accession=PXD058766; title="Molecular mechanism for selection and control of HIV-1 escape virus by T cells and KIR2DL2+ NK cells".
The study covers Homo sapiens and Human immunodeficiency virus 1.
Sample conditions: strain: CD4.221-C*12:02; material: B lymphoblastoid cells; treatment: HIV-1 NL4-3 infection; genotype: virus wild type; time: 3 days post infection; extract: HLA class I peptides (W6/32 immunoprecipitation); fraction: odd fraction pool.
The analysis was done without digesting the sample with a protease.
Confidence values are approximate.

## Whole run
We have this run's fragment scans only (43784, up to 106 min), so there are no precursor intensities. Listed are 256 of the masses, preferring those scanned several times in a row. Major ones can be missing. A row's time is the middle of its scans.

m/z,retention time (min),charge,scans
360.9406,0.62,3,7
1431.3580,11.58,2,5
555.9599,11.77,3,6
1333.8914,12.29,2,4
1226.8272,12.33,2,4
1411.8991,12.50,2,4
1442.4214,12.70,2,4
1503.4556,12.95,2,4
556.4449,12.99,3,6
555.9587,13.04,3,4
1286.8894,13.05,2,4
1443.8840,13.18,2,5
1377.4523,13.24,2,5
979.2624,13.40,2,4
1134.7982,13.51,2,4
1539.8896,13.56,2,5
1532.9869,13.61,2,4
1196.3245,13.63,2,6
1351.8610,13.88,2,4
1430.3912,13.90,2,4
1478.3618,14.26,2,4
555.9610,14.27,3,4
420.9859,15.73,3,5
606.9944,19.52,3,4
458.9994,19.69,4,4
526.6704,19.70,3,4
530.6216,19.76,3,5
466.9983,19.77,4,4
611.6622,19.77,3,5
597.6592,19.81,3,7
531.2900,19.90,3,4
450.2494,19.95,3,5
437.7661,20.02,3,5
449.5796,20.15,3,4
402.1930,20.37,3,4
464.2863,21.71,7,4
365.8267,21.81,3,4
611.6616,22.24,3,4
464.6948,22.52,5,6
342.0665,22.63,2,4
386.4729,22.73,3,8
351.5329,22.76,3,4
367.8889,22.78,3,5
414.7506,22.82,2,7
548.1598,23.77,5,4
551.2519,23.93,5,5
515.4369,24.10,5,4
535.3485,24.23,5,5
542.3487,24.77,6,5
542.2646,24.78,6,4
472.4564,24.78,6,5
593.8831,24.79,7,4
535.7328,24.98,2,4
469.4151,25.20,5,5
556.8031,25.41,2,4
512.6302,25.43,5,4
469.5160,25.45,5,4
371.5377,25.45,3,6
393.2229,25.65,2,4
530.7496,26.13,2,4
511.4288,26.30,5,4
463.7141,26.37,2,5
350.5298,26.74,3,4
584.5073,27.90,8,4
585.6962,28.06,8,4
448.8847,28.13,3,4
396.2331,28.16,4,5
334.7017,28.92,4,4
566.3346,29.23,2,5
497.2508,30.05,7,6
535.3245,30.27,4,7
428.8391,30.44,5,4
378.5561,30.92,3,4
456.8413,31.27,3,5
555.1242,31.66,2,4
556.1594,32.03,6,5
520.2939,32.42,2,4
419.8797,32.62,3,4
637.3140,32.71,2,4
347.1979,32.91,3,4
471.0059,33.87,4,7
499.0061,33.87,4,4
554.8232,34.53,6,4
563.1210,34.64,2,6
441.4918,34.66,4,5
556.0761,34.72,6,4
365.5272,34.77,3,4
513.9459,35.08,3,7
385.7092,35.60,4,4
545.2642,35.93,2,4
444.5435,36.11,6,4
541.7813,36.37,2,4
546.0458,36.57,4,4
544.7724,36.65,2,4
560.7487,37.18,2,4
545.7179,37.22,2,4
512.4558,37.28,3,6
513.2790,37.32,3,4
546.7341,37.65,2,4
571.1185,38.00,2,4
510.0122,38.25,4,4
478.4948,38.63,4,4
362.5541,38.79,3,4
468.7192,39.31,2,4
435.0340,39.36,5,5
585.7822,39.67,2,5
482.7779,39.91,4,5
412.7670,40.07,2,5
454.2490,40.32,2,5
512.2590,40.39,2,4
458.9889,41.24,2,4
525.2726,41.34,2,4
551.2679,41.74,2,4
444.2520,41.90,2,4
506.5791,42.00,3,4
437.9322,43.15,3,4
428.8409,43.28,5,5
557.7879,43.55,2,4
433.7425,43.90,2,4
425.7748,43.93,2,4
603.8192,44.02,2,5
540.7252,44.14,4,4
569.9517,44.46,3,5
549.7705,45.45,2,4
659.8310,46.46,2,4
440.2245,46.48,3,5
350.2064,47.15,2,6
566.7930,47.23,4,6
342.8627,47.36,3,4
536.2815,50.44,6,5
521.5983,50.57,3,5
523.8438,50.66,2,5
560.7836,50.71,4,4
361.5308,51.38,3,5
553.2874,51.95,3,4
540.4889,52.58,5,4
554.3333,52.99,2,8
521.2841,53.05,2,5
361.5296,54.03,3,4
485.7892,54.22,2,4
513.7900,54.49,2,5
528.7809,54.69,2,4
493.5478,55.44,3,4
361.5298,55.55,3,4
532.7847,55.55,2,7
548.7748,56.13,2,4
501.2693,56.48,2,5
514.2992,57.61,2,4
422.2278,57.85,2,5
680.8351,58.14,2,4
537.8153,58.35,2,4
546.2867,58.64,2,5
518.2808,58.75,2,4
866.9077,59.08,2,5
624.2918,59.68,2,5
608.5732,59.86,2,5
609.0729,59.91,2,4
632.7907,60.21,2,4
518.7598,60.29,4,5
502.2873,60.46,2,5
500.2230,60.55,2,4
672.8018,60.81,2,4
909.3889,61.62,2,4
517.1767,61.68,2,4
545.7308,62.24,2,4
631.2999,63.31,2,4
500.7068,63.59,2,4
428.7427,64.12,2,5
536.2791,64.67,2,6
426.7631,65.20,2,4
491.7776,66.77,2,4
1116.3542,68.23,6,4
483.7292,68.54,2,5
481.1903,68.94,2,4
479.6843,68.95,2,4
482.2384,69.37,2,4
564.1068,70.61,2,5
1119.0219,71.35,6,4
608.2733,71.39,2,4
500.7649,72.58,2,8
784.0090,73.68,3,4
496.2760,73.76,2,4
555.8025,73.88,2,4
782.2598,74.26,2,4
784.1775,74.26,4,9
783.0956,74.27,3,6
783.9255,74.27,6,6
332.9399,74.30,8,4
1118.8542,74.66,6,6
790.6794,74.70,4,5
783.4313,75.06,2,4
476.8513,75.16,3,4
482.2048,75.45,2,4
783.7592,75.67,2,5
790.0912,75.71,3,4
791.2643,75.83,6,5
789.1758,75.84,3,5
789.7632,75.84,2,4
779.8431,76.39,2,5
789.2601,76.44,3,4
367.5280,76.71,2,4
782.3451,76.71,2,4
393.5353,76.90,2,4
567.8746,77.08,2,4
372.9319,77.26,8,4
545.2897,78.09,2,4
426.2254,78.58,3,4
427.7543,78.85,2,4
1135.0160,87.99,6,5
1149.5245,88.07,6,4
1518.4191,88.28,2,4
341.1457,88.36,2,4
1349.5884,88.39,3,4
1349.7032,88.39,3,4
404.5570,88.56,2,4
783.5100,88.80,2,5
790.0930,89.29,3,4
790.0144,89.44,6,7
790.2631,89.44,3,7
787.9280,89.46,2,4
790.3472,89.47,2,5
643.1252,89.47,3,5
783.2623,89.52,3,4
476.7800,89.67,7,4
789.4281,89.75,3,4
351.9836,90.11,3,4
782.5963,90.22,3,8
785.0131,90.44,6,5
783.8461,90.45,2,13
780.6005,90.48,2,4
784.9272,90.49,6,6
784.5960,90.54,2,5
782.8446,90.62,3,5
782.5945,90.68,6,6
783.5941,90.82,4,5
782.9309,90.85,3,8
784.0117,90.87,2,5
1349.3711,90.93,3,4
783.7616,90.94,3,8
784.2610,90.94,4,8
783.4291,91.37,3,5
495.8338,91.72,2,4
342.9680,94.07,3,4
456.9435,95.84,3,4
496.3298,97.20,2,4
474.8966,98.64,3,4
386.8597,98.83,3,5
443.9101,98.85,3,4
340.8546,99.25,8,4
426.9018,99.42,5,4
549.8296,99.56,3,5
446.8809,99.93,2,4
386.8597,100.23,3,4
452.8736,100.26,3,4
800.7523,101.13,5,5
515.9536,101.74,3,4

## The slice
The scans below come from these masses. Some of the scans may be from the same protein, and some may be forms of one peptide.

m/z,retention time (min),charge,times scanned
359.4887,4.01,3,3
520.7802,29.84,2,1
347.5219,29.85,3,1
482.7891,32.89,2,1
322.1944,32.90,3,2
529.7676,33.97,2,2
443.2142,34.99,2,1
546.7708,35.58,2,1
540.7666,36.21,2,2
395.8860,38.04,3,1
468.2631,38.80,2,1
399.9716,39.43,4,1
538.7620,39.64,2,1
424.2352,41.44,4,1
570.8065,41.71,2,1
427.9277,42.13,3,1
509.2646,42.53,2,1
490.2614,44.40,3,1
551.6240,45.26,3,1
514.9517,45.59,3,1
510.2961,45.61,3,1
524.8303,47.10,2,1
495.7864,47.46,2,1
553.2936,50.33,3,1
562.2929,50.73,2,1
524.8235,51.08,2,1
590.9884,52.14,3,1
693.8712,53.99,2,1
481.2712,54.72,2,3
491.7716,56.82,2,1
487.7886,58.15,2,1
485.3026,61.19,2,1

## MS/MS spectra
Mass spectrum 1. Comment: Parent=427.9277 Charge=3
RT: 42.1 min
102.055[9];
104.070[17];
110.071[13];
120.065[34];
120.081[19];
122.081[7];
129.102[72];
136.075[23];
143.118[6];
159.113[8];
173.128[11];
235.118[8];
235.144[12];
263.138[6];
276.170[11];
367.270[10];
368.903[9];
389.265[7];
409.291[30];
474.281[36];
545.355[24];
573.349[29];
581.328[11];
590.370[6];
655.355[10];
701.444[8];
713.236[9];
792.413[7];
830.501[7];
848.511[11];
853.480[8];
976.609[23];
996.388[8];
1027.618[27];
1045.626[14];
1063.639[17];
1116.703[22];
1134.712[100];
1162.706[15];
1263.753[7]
Proposed peptide: RFIGVKFKSVT
P(correct): 0.99
What each peak is: y1-H2O = 102.055 | y1 = 120.065 | immonium F = 120.081 | a3 = 389.265 | b4 = 474.281 | a5 = 545.355 | b5 = 573.349 | y5 = 581.328 | b6 = 701.444 | b7-H2O = 830.501 | b7 = 848.511 | b8 = 976.609 | b9-H2O = 1045.626 | b9 = 1063.639 | a10 = 1134.712 | b10 = 1162.706

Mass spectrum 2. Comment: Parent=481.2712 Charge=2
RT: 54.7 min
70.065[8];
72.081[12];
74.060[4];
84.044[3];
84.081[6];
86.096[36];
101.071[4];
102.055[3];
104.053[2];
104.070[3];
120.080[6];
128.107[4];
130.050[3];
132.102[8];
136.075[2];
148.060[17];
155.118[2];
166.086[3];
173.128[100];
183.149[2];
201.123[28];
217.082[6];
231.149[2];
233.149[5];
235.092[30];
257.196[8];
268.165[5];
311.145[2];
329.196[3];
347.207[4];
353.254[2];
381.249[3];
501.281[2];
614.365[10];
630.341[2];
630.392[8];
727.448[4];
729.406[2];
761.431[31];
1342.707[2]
Proposed peptide: KAFPGIISE
P(correct): 0.99
What each peak is: immonium P = 70.065 | immonium E-H2O = 84.044 | immonium K-NH3 = 84.081 | immonium L/I = 86.096 | immonium E = 102.055 | immonium F = 120.080 | y1-H2O = 130.050 | y1 = 148.060 | y2-H2O = 217.082 | y2 = 235.092 | PGI internal = 268.165 | b3-H2O = 329.196 | b3 = 347.207 | PGII internal = 381.249 | b5 = 501.281 | b6 = 614.365 | b7 = 727.448

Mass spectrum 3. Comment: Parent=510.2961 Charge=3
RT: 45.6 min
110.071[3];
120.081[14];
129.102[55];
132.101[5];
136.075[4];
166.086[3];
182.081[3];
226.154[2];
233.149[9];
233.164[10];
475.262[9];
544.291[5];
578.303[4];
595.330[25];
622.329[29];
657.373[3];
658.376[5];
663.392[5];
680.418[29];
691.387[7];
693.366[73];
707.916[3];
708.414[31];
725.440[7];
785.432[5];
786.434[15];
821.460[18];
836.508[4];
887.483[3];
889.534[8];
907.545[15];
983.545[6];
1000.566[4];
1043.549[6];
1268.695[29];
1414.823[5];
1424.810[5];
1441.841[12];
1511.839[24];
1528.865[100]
Proposed peptide: NPRLNIKAFVRNS
P(correct): 0.99
What each peak is: immonium F = 120.081 | y4 = 475.262 | b5-NH3 = 578.303 | b5 = 595.330 | y5 = 622.329 | a6 = 680.418 | b6-NH3 = 691.387 | y6 = 693.366 | y12++ = 707.916 | b6 = 708.414 | y7 = 821.460 | b7 = 836.508 | b8-H2O = 889.534 | b8 = 907.545 | y12 = 1414.823 | precursor = 1528.865

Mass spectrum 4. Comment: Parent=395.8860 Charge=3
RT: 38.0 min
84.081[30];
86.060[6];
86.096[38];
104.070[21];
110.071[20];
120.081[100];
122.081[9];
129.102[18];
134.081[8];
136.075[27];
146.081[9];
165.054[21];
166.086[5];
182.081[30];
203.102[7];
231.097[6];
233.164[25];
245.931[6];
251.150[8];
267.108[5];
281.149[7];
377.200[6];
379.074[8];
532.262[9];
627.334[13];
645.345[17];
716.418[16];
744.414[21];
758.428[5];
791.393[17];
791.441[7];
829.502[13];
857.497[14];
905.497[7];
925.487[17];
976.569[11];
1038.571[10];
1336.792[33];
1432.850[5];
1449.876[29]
Proposed peptide: FLHEHKIVY
P(correct): 0.99
What each peak is: immonium K-NH3 = 84.081 | immonium L/I = 86.096 | immonium H = 110.071 | immonium F = 120.081 | immonium Y = 136.075 | y1 = 182.081 | a2 = 233.164 | LH internal = 251.150 | HE internal = 267.108 | y2 = 281.149 | HEHK internal = 532.262 | b7 = 905.497 | y7 = 925.487 | y8 = 1038.571

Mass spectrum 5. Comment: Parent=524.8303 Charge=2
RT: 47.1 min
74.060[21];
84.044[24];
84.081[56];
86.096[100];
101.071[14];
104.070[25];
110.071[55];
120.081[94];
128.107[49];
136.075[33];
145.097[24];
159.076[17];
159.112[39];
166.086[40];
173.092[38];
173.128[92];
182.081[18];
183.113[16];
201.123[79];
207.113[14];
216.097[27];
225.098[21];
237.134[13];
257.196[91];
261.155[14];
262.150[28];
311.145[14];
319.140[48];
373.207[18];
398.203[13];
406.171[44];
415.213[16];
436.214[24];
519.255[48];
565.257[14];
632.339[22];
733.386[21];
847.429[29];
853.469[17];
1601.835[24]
Proposed peptide: KAALTIIRY
P(correct): 0.40
What each peak is: immonium T = 74.060 | immonium K-NH3 = 84.081 | immonium L/I = 86.096 | immonium Y = 136.075 | y1 = 182.081 | b2-NH3 = 183.113

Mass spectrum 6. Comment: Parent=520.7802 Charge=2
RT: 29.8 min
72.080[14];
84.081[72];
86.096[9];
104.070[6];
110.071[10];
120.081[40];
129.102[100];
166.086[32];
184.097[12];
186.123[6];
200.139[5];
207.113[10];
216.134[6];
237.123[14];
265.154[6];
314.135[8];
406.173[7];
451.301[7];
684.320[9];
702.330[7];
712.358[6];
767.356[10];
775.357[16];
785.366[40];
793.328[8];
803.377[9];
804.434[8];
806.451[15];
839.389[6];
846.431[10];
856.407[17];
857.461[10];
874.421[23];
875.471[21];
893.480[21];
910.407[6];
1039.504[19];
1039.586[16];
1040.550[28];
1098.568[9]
Proposed peptide: FSKQQGKAF
P(correct): 0.99
What each peak is: immonium K-NH3 = 84.081 | immonium F = 120.081 | y1 = 166.086 | a2 = 207.113 | y2 = 237.123 | b7 = 804.434 | y7 = 806.451 | b8-H2O = 857.461 | b8 = 875.471 | y8 = 893.480 | precursor = 1040.550

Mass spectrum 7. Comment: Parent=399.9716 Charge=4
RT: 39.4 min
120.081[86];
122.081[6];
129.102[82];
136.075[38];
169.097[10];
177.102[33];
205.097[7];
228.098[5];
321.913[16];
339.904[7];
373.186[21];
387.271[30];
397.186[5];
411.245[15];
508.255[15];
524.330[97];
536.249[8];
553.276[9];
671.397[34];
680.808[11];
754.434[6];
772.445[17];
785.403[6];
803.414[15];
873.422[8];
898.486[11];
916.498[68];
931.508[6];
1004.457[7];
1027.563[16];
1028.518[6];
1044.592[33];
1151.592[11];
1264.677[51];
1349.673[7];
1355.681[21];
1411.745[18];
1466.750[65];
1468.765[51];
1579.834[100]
Proposed peptide: KGFGYKGSTFHRVI
P(correct): 0.99
What each peak is: immonium F = 120.081 | immonium Y = 136.075 | b2-NH3 = 169.097 | GF-CO internal = 177.102 | GF internal = 205.097 | b4-NH3 = 373.186 | y3 = 387.271 | y4 = 524.330 | b5-NH3 = 536.249 | b5 = 553.276 | y5 = 671.397 | y6-H2O = 754.434 | y6 = 772.445 | y8-H2O = 898.486 | y8 = 916.498 | y9-NH3 = 1027.563 | y9 = 1044.592 | y11 = 1264.677 | b12-NH3 = 1349.673 | y12 = 1411.745 | y13 = 1468.765

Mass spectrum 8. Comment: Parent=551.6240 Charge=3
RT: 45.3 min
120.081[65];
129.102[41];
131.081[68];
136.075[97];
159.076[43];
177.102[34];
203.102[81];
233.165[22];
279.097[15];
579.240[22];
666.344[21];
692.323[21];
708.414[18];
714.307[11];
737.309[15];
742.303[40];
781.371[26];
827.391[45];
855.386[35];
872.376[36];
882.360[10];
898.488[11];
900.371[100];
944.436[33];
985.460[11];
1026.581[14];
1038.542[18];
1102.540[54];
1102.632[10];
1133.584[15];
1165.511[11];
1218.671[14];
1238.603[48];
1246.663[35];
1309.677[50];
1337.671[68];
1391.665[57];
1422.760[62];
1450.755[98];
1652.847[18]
Proposed peptide: GFGYKGSTFHRVIPS
P(correct): 0.90
What each peak is: immonium F = 120.081 | immonium Y = 136.075 | a2 = 177.102 | y2 = 203.102 | y6 = 708.414 | b11 = 1238.603 | a12 = 1309.677 | b12 = 1337.671 | a13 = 1422.760 | b13 = 1450.755 | precursor = 1652.847

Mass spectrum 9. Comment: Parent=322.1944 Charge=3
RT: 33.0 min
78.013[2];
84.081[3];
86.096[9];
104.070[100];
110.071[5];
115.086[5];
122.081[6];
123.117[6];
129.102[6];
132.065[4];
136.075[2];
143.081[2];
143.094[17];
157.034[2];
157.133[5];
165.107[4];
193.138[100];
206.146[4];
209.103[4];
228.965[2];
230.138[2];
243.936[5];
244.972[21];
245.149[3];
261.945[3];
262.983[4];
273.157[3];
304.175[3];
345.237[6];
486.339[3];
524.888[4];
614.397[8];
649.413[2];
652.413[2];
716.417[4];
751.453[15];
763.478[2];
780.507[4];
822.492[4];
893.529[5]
Proposed peptide: AAAHQVRVL
P(correct): 0.90
What each peak is: immonium L/I = 86.096 | immonium H = 110.071 | a2 = 115.086 | b2 = 143.081 | y4 = 486.339 | y5 = 614.397 | y6 = 751.453 | y7 = 822.492 | y8 = 893.529

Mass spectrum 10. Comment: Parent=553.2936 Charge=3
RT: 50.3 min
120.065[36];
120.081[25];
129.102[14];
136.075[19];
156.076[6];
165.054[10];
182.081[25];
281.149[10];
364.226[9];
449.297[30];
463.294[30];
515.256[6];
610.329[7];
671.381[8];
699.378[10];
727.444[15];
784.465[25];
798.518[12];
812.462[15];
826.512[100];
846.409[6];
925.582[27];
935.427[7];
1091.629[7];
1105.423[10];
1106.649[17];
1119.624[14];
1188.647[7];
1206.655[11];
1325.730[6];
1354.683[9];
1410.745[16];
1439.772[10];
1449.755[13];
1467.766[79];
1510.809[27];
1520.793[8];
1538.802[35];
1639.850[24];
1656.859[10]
Proposed peptide: DREKIAVIGHSFGGAT
P(correct): 0.90
What each peak is: y1 = 120.065 | immonium F = 120.081 | a7 = 784.465 | b7 = 812.462 | y9 = 846.409 | a10 = 1091.629 | b10 = 1119.624 | b11-H2O = 1188.647 | b11 = 1206.655 | b13 = 1410.745 | a14 = 1439.772 | b14-H2O = 1449.755 | b14 = 1467.766 | a15 = 1510.809 | b15-H2O = 1520.793 | b15 = 1538.802

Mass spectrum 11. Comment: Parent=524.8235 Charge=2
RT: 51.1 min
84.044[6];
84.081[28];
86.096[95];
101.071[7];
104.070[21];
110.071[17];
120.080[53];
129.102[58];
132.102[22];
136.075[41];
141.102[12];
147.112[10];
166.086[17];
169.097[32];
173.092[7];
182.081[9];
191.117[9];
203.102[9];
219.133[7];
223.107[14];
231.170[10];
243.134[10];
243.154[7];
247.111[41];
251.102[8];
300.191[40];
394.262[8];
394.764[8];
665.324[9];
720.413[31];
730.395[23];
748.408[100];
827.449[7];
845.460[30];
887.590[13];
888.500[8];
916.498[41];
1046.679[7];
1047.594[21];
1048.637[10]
Proposed peptide: FAKLSKIEL
P(correct): 0.60
What each peak is: immonium E-H2O = 84.044 | immonium K-NH3 = 84.081 | immonium L/I = 86.096 | immonium F = 120.080 | y1 = 132.102 | a2 = 191.117 | y2-H2O = 243.134 | y4-NH3++ = 243.154 | precursor = 1048.637

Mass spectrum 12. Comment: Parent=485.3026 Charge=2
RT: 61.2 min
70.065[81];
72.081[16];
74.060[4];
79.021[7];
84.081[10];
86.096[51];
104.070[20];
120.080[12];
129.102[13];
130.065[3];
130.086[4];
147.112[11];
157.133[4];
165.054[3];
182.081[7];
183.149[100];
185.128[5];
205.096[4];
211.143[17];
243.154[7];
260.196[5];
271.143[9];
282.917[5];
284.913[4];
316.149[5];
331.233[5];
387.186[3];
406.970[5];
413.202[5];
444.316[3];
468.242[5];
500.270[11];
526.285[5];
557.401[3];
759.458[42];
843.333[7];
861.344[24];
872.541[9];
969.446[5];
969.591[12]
Proposed peptide: PISDIIAIK
P(correct): 0.99
What each peak is: immonium P = 70.065 | immonium K-NH3 = 84.081 | immonium L/I = 86.096 | y1-H2O = 129.102 | y1-NH3 = 130.086 | y1 = 147.112 | IA-CO internal = 157.133 | a2 = 183.149 | IA internal = 185.128 | b2 = 211.143 | y2 = 260.196 | ISD internal = 316.149 | y3 = 331.233 | b4 = 413.202 | y4 = 444.316 | b5 = 526.285 | y5 = 557.401 | y7 = 759.458 | y8 = 872.541 | precursor = 969.591

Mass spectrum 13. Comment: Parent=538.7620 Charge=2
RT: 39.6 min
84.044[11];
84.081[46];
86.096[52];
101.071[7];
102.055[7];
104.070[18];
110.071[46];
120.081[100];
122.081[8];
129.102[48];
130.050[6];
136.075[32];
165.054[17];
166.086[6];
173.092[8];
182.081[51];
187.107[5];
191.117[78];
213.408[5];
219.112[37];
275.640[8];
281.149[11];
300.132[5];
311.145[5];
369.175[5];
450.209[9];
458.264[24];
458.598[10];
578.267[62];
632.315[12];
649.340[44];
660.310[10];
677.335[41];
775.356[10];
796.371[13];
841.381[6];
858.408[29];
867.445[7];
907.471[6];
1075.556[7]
Proposed peptide: FAPSHQQVY
P(correct): 0.90
What each peak is: immonium Q-NH3 = 84.044 | immonium Q = 101.071 | immonium H = 110.071 | immonium F = 120.081 | immonium Y = 136.075 | y1 = 182.081 | a2 = 191.117 | b2 = 219.112 | y2 = 281.149 | PSHQ internal = 450.209 | PSHQQ internal = 578.267 | PSHQQV internal = 677.335 | b7 = 796.371 | y7-NH3 = 841.381 | y7 = 858.408

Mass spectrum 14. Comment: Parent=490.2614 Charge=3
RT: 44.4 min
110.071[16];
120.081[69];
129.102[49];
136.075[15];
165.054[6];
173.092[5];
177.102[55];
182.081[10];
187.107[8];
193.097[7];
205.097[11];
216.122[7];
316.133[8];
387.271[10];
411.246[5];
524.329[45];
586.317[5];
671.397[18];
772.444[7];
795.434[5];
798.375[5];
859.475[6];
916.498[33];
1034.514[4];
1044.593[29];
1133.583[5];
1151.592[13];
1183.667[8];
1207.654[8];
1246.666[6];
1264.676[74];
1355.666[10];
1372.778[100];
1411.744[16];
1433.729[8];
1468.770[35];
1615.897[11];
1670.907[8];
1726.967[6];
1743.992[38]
Relative to scan 7, the neutral mass is about 128.09 Da lighter. Shared peaks include scan 7's y3, y4, y5, y6, y8, y9, y11 and y12.
Proposed peptide: GFGYKGSTFHRVI
P(correct): 0.99
What each peak is: immonium H = 110.071 | immonium F = 120.081 | immonium Y = 136.075 | a2 = 177.102 | b2 = 205.097 | y3 = 387.271 | y4 = 524.329 | y5 = 671.397 | y6 = 772.444 | b8 = 798.375 | y7 = 859.475 | y8 = 916.498 | y9 = 1044.593 | y10 = 1207.654 | y11-H2O = 1246.666 | y11 = 1264.676 | y12 = 1411.744 | precursor = 1468.770

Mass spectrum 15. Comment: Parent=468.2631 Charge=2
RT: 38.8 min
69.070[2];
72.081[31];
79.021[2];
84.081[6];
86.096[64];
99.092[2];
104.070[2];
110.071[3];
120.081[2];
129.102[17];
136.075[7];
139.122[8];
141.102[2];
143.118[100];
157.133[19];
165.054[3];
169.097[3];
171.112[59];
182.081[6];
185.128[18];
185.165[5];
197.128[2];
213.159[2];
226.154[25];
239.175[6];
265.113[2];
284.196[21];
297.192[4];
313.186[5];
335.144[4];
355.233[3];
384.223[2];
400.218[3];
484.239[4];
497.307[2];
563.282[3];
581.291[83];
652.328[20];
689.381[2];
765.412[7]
Proposed peptide: AVIAPKSSY
P(correct): 0.99
What each peak is: immonium V = 72.081 | immonium K-NH3 = 84.081 | immonium L/I = 86.096 | immonium Y = 136.075 | AP-CO internal = 141.102 | a2 = 143.118 | IA-CO internal = 157.133 | AP internal = 169.097 | b2 = 171.112 | y1 = 182.081 | IA internal = 185.128 | VI-CO internal = 185.165 | VI internal = 213.159 | PK internal = 226.154 | b3 = 284.196 | APK internal = 297.192 | PKS internal = 313.186 | b4 = 355.233 | APKS internal = 384.223 | PKSS internal = 400.218 | y4 = 484.239 | y5-H2O = 563.282 | y5 = 581.291 | y6 = 652.328 | y7 = 765.412

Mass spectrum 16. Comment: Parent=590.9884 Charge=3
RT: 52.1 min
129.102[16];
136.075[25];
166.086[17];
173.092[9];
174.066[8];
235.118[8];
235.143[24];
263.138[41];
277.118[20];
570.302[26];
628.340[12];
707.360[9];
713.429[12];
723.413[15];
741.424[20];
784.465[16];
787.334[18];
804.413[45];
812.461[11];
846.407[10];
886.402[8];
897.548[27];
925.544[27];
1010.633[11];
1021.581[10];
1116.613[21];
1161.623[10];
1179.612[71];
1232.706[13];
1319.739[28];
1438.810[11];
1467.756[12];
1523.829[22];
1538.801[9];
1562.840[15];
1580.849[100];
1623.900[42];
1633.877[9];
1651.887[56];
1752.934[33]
Compared with scan 10, this peptide measures about 113.08 Da heavier. Recurring here: that scan's y9. Moved by the same mass: that scan's b7 to 925.544 (b8 here), b10 to 1232.706 (b11 here), b11 to 1319.739 (b12 here), b13 to 1523.829 (b14 here), b14 to 1580.849 (b15 here).
Proposed peptide: IDREKIAVIGHSFGGAT
P(correct): 0.90
What each peak is: y2-H2O = 173.092 | y9 = 846.407 | a8 = 897.548 | b8 = 925.544 | b11 = 1232.706 | b12 = 1319.739 | b14 = 1523.829 | b15-H2O = 1562.840 | b15 = 1580.849 | a16 = 1623.900 | b16-H2O = 1633.877 | b16 = 1651.887

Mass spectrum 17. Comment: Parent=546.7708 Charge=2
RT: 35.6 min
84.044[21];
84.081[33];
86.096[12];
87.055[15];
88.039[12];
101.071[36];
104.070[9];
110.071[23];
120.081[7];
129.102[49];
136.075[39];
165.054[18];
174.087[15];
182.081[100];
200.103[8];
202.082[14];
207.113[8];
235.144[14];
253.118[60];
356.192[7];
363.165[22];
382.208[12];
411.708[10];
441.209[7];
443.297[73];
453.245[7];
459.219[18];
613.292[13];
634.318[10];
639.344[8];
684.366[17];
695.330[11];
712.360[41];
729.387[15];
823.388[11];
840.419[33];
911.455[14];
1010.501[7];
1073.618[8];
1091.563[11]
Proposed peptide: NSKEPGVQAY
P(correct): 0.99
What each peak is: immonium E-H2O = 84.044 | immonium K-NH3 = 84.081 | a1 = 87.055 | immonium Q = 101.071 | immonium Y = 136.075 | a2 = 174.087 | y1 = 182.081 | QA internal = 200.103 | b2 = 202.082 | y2 = 253.118 | GVQA internal = 356.192 | y3-H2O = 363.165 | PGVQ internal = 382.208 | b8-H2O++ = 411.708 | b4-H2O = 441.209 | PGVQA internal = 453.245 | b4 = 459.219 | b6 = 613.292 | y6 = 634.318 | a7 = 684.366 | b7-NH3 = 695.330 | b7 = 712.360 | b8-NH3 = 823.388 | b8 = 840.419 | b9 = 911.455

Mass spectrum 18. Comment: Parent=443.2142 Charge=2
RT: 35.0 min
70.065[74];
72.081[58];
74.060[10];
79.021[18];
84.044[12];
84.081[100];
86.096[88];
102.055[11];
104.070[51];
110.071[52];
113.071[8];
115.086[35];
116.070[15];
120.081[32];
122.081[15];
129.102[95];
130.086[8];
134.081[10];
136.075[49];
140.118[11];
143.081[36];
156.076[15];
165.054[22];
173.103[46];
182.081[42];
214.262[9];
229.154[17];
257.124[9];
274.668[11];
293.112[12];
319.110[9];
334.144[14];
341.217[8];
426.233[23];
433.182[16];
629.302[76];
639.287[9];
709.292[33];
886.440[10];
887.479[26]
Proposed peptide: AANPVGGHY
P(correct): 0.99
What each peak is: immonium P = 70.065 | immonium V = 72.081 | immonium H = 110.071 | a2 = 115.086 | immonium Y = 136.075 | b2 = 143.081 | y1 = 182.081 | b3 = 257.124 | y4 = 433.182 | y6 = 629.302

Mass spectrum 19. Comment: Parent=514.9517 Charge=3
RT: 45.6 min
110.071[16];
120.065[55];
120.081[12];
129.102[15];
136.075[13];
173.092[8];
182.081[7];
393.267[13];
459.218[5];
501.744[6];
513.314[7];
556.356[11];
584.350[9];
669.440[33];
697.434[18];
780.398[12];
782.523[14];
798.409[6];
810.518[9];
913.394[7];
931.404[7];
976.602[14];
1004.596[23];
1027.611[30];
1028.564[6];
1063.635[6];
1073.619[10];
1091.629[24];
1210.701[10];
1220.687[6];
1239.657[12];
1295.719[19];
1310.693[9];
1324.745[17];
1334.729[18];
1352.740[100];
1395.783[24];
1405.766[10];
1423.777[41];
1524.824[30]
Relative to scan 10, the neutral mass is about 115.03 Da lighter. Shared peaks include that scan's y1. Shifted by that mass: that scan's b7 to 697.434 (b6 here), b10 to 1004.596 (b9 here), b11 to 1091.629 (b10 here), b13 to 1295.719 (b12 here), b14 to 1352.740 (b13 here).
Proposed peptide: REKIAVIGHSFGGAT
P(correct): 0.99
What each peak is: immonium H = 110.071 | y1 = 120.065 | immonium F = 120.081 | y2-H2O = 173.092 | a6 = 669.440 | b6 = 697.434 | a7 = 782.523 | b7 = 810.518 | a9 = 976.602 | b9 = 1004.596 | a10 = 1063.635 | b10-H2O = 1073.619 | b10 = 1091.629 | b11-H2O = 1220.687 | b12 = 1295.719 | a13 = 1324.745 | b13-H2O = 1334.729 | b13 = 1352.740 | a14 = 1395.783 | b14-H2O = 1405.766 | b14 = 1423.777

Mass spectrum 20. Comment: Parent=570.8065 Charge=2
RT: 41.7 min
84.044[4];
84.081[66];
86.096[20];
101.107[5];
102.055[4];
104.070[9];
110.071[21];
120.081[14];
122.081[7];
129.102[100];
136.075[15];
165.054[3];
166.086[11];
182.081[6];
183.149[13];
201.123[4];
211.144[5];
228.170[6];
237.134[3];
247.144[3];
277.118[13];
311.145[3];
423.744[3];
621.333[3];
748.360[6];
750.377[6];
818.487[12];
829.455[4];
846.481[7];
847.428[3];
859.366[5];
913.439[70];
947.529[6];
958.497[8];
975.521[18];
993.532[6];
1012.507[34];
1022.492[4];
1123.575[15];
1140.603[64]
Proposed peptide: KVYERAVEF
P(correct): 0.99
What each peak is: immonium E-H2O = 84.044 | immonium K-NH3 = 84.081 | a1 = 101.107 | immonium E = 102.055 | immonium F = 120.081 | immonium Y = 136.075 | y1 = 166.086 | b2-NH3 = 211.144 | b2 = 228.170 | y2-H2O = 277.118 | b7++ = 423.744 | y5 = 621.333 | y6 = 750.377 | a7 = 818.487 | b7-NH3 = 829.455 | b7 = 846.481 | y7 = 913.439 | a8 = 947.529 | b8-NH3 = 958.497 | b8 = 975.521 | y8 = 1012.507 | precursor = 1140.603

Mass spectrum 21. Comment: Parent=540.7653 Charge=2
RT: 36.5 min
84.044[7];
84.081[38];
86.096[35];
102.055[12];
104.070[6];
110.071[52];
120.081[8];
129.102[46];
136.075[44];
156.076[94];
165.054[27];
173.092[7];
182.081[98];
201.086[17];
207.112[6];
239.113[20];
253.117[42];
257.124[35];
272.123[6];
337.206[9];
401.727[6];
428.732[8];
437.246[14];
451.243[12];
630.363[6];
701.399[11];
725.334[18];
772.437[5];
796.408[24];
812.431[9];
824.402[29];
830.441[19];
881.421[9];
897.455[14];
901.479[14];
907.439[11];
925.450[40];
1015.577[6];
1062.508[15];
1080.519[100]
Proposed peptide: RNFGSYVTH
P(correct): 0.80
What each peak is: immonium H = 110.071 | immonium F = 120.081 | immonium Y = 136.075 | y1 = 156.076 | y2-H2O = 239.113 | y2 = 257.124 | b6 = 725.334 | a7 = 796.408 | b7 = 824.402 | a8 = 897.455 | b8-H2O = 907.439 | b8 = 925.450 | precursor = 1080.519

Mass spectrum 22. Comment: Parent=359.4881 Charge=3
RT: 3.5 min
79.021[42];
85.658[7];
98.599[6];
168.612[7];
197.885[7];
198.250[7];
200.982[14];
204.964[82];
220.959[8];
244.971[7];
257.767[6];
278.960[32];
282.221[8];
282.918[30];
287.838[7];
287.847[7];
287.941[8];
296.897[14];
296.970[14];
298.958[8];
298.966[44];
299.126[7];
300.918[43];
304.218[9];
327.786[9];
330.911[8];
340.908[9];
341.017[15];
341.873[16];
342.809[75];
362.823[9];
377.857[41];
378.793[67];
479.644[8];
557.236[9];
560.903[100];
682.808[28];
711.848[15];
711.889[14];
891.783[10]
Proposed peptide: no reliable match

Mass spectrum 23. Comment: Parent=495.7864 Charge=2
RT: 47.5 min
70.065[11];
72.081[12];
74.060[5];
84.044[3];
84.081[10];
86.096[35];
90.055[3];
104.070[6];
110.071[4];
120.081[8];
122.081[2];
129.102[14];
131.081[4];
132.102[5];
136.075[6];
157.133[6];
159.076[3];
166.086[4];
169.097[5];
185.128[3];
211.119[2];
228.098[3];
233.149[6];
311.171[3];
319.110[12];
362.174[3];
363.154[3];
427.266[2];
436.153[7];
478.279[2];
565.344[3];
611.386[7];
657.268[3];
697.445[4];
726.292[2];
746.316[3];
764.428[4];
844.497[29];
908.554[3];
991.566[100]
Proposed peptide: KAQVALM[Oxidation]TL
P(correct): 0.99
What each peak is: immonium V = 72.081 | immonium T = 74.060 | immonium Q-NH3 = 84.044 | immonium K-NH3 = 84.081 | immonium L/I = 86.096 | y1 = 132.102 | y2 = 233.149 | b3-NH3 = 311.171 | y3-H2O = 362.174 | b4 = 427.266 | b6 = 611.386

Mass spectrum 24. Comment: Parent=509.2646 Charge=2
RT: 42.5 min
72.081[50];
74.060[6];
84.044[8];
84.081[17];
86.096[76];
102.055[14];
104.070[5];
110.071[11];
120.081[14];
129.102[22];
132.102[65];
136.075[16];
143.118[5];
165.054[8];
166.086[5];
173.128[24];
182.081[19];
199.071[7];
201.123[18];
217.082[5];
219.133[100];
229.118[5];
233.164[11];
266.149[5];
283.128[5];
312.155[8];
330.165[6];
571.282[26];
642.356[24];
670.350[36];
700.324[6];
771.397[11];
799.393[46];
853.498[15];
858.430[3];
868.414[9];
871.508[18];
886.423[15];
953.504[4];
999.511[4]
Proposed peptide: VARDEVESL
P(correct): 0.98
What each peak is: immonium V = 72.081 | immonium E-H2O = 84.044 | immonium L/I = 86.096 | immonium E = 102.055 | y1 = 132.102 | a2 = 143.118 | ES-H2O internal = 199.071 | y2-H2O = 201.123 | ES internal = 217.082 | y2 = 219.133 | EV internal = 229.118 | y3-H2O = 330.165 | b5 = 571.282 | a6 = 642.356 | b6 = 670.350 | a7 = 771.397 | b7 = 799.393 | a8 = 858.430 | b8-H2O = 868.414 | b8 = 886.423

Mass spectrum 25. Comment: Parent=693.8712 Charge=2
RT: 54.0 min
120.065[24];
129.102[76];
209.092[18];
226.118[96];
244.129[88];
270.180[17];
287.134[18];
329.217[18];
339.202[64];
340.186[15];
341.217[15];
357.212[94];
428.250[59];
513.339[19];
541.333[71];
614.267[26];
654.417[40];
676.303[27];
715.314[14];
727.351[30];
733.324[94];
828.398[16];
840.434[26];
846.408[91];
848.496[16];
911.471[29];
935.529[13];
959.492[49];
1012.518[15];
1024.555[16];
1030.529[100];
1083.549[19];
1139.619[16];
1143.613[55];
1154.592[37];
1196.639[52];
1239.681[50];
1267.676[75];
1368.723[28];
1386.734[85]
Relative to scan 19, this peptide measures about 156.11 Da lighter. Recurring here: scan 19's y1. Shifted by that mass: that scan's b6 to 541.333 (b5 here), b7 to 654.417 (b6 here), b9 to 848.496 (b8 here), b10 to 935.529 (b9 here), b12 to 1139.619 (b11 here).
Proposed peptide: EKIAVIGHSFGGAT
P(correct): 0.55
Could also be: KEIAVIGHSFGGAT (prob. 0.45)
The order of two neighbouring residues is in doubt.
What each peak is, assuming the first: y1 = 120.065 | VIG internal = 270.180 | y4-H2O = 287.134 | AVIG internal = 341.217 | a5 = 513.339 | b5 = 541.333 | b6 = 654.417 | y7 = 676.303 | y8-H2O = 715.314 | y8 = 733.324 | y9-H2O = 828.398 | y9 = 846.408 | b8 = 848.496 | b9 = 935.529 | b11 = 1139.619 | b12 = 1196.639 | y13-H2O = 1239.681 | b13 = 1267.676 | precursor = 1386.734

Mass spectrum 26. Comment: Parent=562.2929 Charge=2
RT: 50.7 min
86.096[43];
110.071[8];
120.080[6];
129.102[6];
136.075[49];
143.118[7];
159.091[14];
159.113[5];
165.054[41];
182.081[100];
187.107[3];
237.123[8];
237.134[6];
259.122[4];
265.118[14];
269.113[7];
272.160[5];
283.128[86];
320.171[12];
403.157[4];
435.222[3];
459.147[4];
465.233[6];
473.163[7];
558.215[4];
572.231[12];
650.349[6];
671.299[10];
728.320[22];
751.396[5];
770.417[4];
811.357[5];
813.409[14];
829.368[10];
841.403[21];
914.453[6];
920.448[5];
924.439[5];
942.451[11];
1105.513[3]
Proposed peptide: VSWTGKPVSY
P(correct): 0.99
What each peak is: immonium Y = 136.075 | immonium W = 159.091 | a2 = 159.113 | y1 = 182.081 | b2 = 187.107 | y2 = 269.113 | y4 = 465.233 | y6 = 650.349 | y7 = 751.396 | y8-NH3 = 920.448

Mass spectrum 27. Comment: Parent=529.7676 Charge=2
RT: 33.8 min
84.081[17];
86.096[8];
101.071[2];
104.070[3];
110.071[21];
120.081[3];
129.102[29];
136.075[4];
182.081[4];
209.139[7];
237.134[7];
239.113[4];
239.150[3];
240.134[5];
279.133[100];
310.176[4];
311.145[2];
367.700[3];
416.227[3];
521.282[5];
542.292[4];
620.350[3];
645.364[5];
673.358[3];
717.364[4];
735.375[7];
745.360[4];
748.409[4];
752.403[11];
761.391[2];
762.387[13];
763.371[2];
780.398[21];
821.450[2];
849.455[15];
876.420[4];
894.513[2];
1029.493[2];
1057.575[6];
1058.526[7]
Proposed peptide: HTKENGLPY
P(correct): 0.90
What each peak is: immonium K-NH3 = 84.081 | immonium L/I = 86.096 | immonium H = 110.071 | immonium Y = 136.075 | y1 = 182.081 | b2 = 239.113 | y2 = 279.133 | a7 = 752.403 | b7-H2O = 762.387 | b7-NH3 = 763.371 | b7 = 780.398 | precursor = 1058.526
Probable co-eluting peptide: HVNGIVQKY/2 at m/z 529.29, with b2 = 237.134 | y2 = 310.176 | b5 = 521.282 | b6 = 620.350 | b7 = 748.409 | y7 = 821.450

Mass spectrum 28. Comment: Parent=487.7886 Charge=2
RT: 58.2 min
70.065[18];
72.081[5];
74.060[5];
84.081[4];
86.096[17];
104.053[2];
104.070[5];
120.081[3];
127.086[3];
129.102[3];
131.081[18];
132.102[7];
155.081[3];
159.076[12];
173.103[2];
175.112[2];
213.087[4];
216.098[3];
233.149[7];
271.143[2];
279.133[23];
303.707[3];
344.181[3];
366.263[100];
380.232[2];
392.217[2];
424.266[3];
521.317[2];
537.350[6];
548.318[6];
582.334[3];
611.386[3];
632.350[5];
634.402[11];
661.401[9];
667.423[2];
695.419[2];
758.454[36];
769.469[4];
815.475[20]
Against scan 23, this peptide measures about 16.00 Da lighter. Shared peaks include that scan's b6, y1 and y2.
Proposed peptide: KAQVALMTL
P(correct): 0.90
What each peak is: immonium V = 72.081 | immonium T = 74.060 | immonium K-NH3 = 84.081 | immonium L/I = 86.096 | immonium M = 104.053 | y1 = 132.102 | y2 = 233.149 | y5 = 548.318 | b6 = 611.386

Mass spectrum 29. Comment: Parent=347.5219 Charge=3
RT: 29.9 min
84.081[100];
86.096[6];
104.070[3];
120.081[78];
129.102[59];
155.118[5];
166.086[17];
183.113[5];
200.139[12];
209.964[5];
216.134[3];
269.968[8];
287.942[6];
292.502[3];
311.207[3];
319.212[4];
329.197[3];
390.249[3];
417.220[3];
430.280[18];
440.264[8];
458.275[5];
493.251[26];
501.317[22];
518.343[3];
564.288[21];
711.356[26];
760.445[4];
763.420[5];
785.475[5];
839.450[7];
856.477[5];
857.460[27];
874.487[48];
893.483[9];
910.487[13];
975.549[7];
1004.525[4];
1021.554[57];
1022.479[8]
Proposed peptide: FSKQQGKAF
P(correct): 0.85
What each peak is: immonium K-NH3 = 84.081 | immonium F = 120.081 | y1 = 166.086 | y3++ = 183.113 | b8-H2O = 857.460 | y8 = 893.483
Probable co-eluting peptide: KAKFAGRNF/3 at m/z 346.87, with b2 = 200.139 | y4 = 493.251 | y5 = 564.288 | y6 = 711.356 | y7 = 839.450 | y8 = 910.487

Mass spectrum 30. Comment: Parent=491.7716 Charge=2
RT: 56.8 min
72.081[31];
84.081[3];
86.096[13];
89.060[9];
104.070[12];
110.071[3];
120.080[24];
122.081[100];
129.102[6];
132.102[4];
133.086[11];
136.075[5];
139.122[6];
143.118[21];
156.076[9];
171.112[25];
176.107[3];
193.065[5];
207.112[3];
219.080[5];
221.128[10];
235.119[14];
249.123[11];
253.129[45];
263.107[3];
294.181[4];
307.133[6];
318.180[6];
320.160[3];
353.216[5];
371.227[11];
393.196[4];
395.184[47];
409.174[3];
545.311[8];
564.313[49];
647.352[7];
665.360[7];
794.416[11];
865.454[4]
Proposed peptide: VAFTPTIPH
P(correct): 0.99
What each peak is: immonium V = 72.081 | immonium L/I = 86.096 | immonium H = 110.071 | immonium F = 120.080 | a2 = 143.118 | y1 = 156.076 | b2 = 171.112 | FT-CO internal = 221.128 | y2-H2O = 235.119 | FT internal = 249.123 | y2 = 253.129 | b3 = 318.180 | AFT internal = 320.160 | y5 = 564.313 | y6-H2O = 647.352 | y6 = 665.360 | y7-H2O = 794.416 | y8-H2O = 865.454

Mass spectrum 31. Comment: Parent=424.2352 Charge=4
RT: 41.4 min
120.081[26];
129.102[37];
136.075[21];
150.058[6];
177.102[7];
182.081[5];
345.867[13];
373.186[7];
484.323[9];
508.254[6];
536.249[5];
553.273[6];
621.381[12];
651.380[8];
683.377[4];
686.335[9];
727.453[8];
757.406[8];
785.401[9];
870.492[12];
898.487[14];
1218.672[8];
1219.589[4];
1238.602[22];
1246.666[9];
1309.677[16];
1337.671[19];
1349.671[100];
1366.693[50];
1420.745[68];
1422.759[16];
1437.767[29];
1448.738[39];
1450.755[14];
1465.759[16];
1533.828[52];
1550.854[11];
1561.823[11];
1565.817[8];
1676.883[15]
Compared with scan 7, the neutral mass is about 97.05 Da heavier. Shared peaks include scan 7's b5. Shifted by that mass: scan 7's y3 to 484.323 (y4 here), y4 to 621.381 (y5 here), y13 to 1565.817 (y14 here).
Proposed peptide: KGFGYKGSTFHRVIP
P(correct): 0.90
What each peak is: immonium F = 120.081 | immonium Y = 136.075 | b4-NH3 = 373.186 | y4 = 484.323 | b5-NH3 = 536.249 | b5 = 553.273 | y5 = 621.381 | b12-NH3 = 1349.671 | b12 = 1366.693 | a13 = 1437.767 | b13-NH3 = 1448.738 | b13 = 1465.759 | b14-NH3 = 1561.823 | y14 = 1565.817

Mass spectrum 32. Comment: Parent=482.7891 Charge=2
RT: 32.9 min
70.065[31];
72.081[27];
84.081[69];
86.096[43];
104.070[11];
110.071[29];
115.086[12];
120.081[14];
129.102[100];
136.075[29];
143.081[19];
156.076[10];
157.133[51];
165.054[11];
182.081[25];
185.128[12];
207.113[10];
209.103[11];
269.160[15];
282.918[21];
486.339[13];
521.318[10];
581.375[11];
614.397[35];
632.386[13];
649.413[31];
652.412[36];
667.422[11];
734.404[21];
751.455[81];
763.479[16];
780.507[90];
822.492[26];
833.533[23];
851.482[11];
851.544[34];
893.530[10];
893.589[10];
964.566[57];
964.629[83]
The same neutral mass as scan 9, in a different charge state and at about the same time. Recurring here: that scan's b2, y4, y5, y6, y7 and y8.
Proposed peptide: AAAHQVRVL
P(correct): 0.99
What each peak is: immonium V = 72.081 | immonium L/I = 86.096 | immonium H = 110.071 | a2 = 115.086 | b2 = 143.081 | y4 = 486.339 | y5 = 614.397 | b7 = 734.404 | y6 = 751.455 | y7 = 822.492 | y8 = 893.530 | precursor = 964.566
Probable co-eluting peptide: AIKAKIAHL/2 at m/z 482.82, with b2 = 185.128 | y2 = 269.160 | y5 = 581.375 | y6 = 652.412 | y7 = 780.507 | b8 = 833.533 | y8 = 893.589

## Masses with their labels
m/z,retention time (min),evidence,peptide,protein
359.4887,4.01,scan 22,unlabelled,-
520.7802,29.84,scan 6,FSKQQGKAF,PKN1
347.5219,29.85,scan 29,FSKQQGKAF,PKN1
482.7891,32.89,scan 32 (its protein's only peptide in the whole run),AAAHQVRVL,UTP14A (rests on one peptide)
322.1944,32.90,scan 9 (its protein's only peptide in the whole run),AAAHQVRVL,UTP14A (rests on one peptide)
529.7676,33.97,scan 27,HTKENGLPY,DOT1L
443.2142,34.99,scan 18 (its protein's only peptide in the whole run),AANPVGGHY,MCM8 (rests on one peptide)
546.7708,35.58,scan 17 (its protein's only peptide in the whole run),NSKEPGVQAY,PI4KB (rests on one peptide)
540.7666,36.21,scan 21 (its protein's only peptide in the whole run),RNFGSYVTH (uncertain),"DYNLL1 (or a close relative), if the peptide is right (rests on one peptide)"
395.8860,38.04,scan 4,FLHEHKIVY,PKN1
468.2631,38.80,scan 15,AVIAPKSSY,SMC5
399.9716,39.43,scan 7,KGFGYKGSTFHRVI,PPIF
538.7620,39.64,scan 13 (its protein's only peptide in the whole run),FAPSHQQVY,TNFSF15 (rests on one peptide)
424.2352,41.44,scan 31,KGFGYKGSTFHRVIP,PPIF
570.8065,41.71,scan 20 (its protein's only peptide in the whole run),KVYERAVEF,CRNKL1 (rests on one peptide)
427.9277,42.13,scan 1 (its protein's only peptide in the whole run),RFIGVKFKSVT,SV2C (rests on one peptide)
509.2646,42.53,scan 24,VARDEVESL,PKN1
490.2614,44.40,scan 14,GFGYKGSTFHRVI,PPIF
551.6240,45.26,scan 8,GFGYKGSTFHRVIPS,PPIF
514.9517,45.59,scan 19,REKIAVIGHSFGGAT,PLA2G7
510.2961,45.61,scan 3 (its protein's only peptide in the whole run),NPRLNIKAFVRNS,LGALS8 (rests on one peptide)
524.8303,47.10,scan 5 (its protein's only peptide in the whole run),KAALTIIRY (only a guess),"MYO1D, if the peptide is right (rests on one peptide)"
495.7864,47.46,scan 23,KAQVALM[Oxidation]TL,LPCAT1
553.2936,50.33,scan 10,DREKIAVIGHSFGGAT,PLA2G7
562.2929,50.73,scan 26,VSWTGKPVSY,DOT1L
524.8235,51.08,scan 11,FAKLSKIEL (uncertain),"SMC5, if the peptide is right"
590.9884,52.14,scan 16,IDREKIAVIGHSFGGAT,PLA2G7
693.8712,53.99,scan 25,EKIAVIGHSFGGAT (uncertain),"PLA2G7, if the peptide is right"
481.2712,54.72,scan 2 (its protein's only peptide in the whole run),KAFPGIISE,ANKRD11 (rests on one peptide)
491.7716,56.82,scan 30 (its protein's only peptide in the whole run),VAFTPTIPH,CIAO2B (rests on one peptide)
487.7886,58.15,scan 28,KAQVALMTL,LPCAT1
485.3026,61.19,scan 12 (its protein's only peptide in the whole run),PISDIIAIK,ETFA (rests on one peptide)

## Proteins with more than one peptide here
- Scans 4, 6, 24 and 29: 3 peptides of Serine/threonine-protein kinase N1 (PKN1, Q16512). These scans cover residues 494-502, 652-660 and 730-738 of its 942 residues.
- Scans 7, 8, 14 and 31: 4 peptides of Peptidyl-prolyl cis-trans isomerase F, mitochondrial (PPIF, P30405). These scans cover residues 86-101 of its 207 residues.
- Scans 10, 16 and 19: 3 peptides of Platelet-activating factor acetylhydrolase (PLA2G7, Q13093). These scans cover residues 262-278 of its 441 residues. Scan 25 may belong here too.
- Scans 26 and 27: 2 peptides of Histone-lysine N-methyltransferase, H3 lysine-79 specific (DOT1L, Q8TEK3). These scans cover residues 303-312 and 806-814 of its 1537 residues.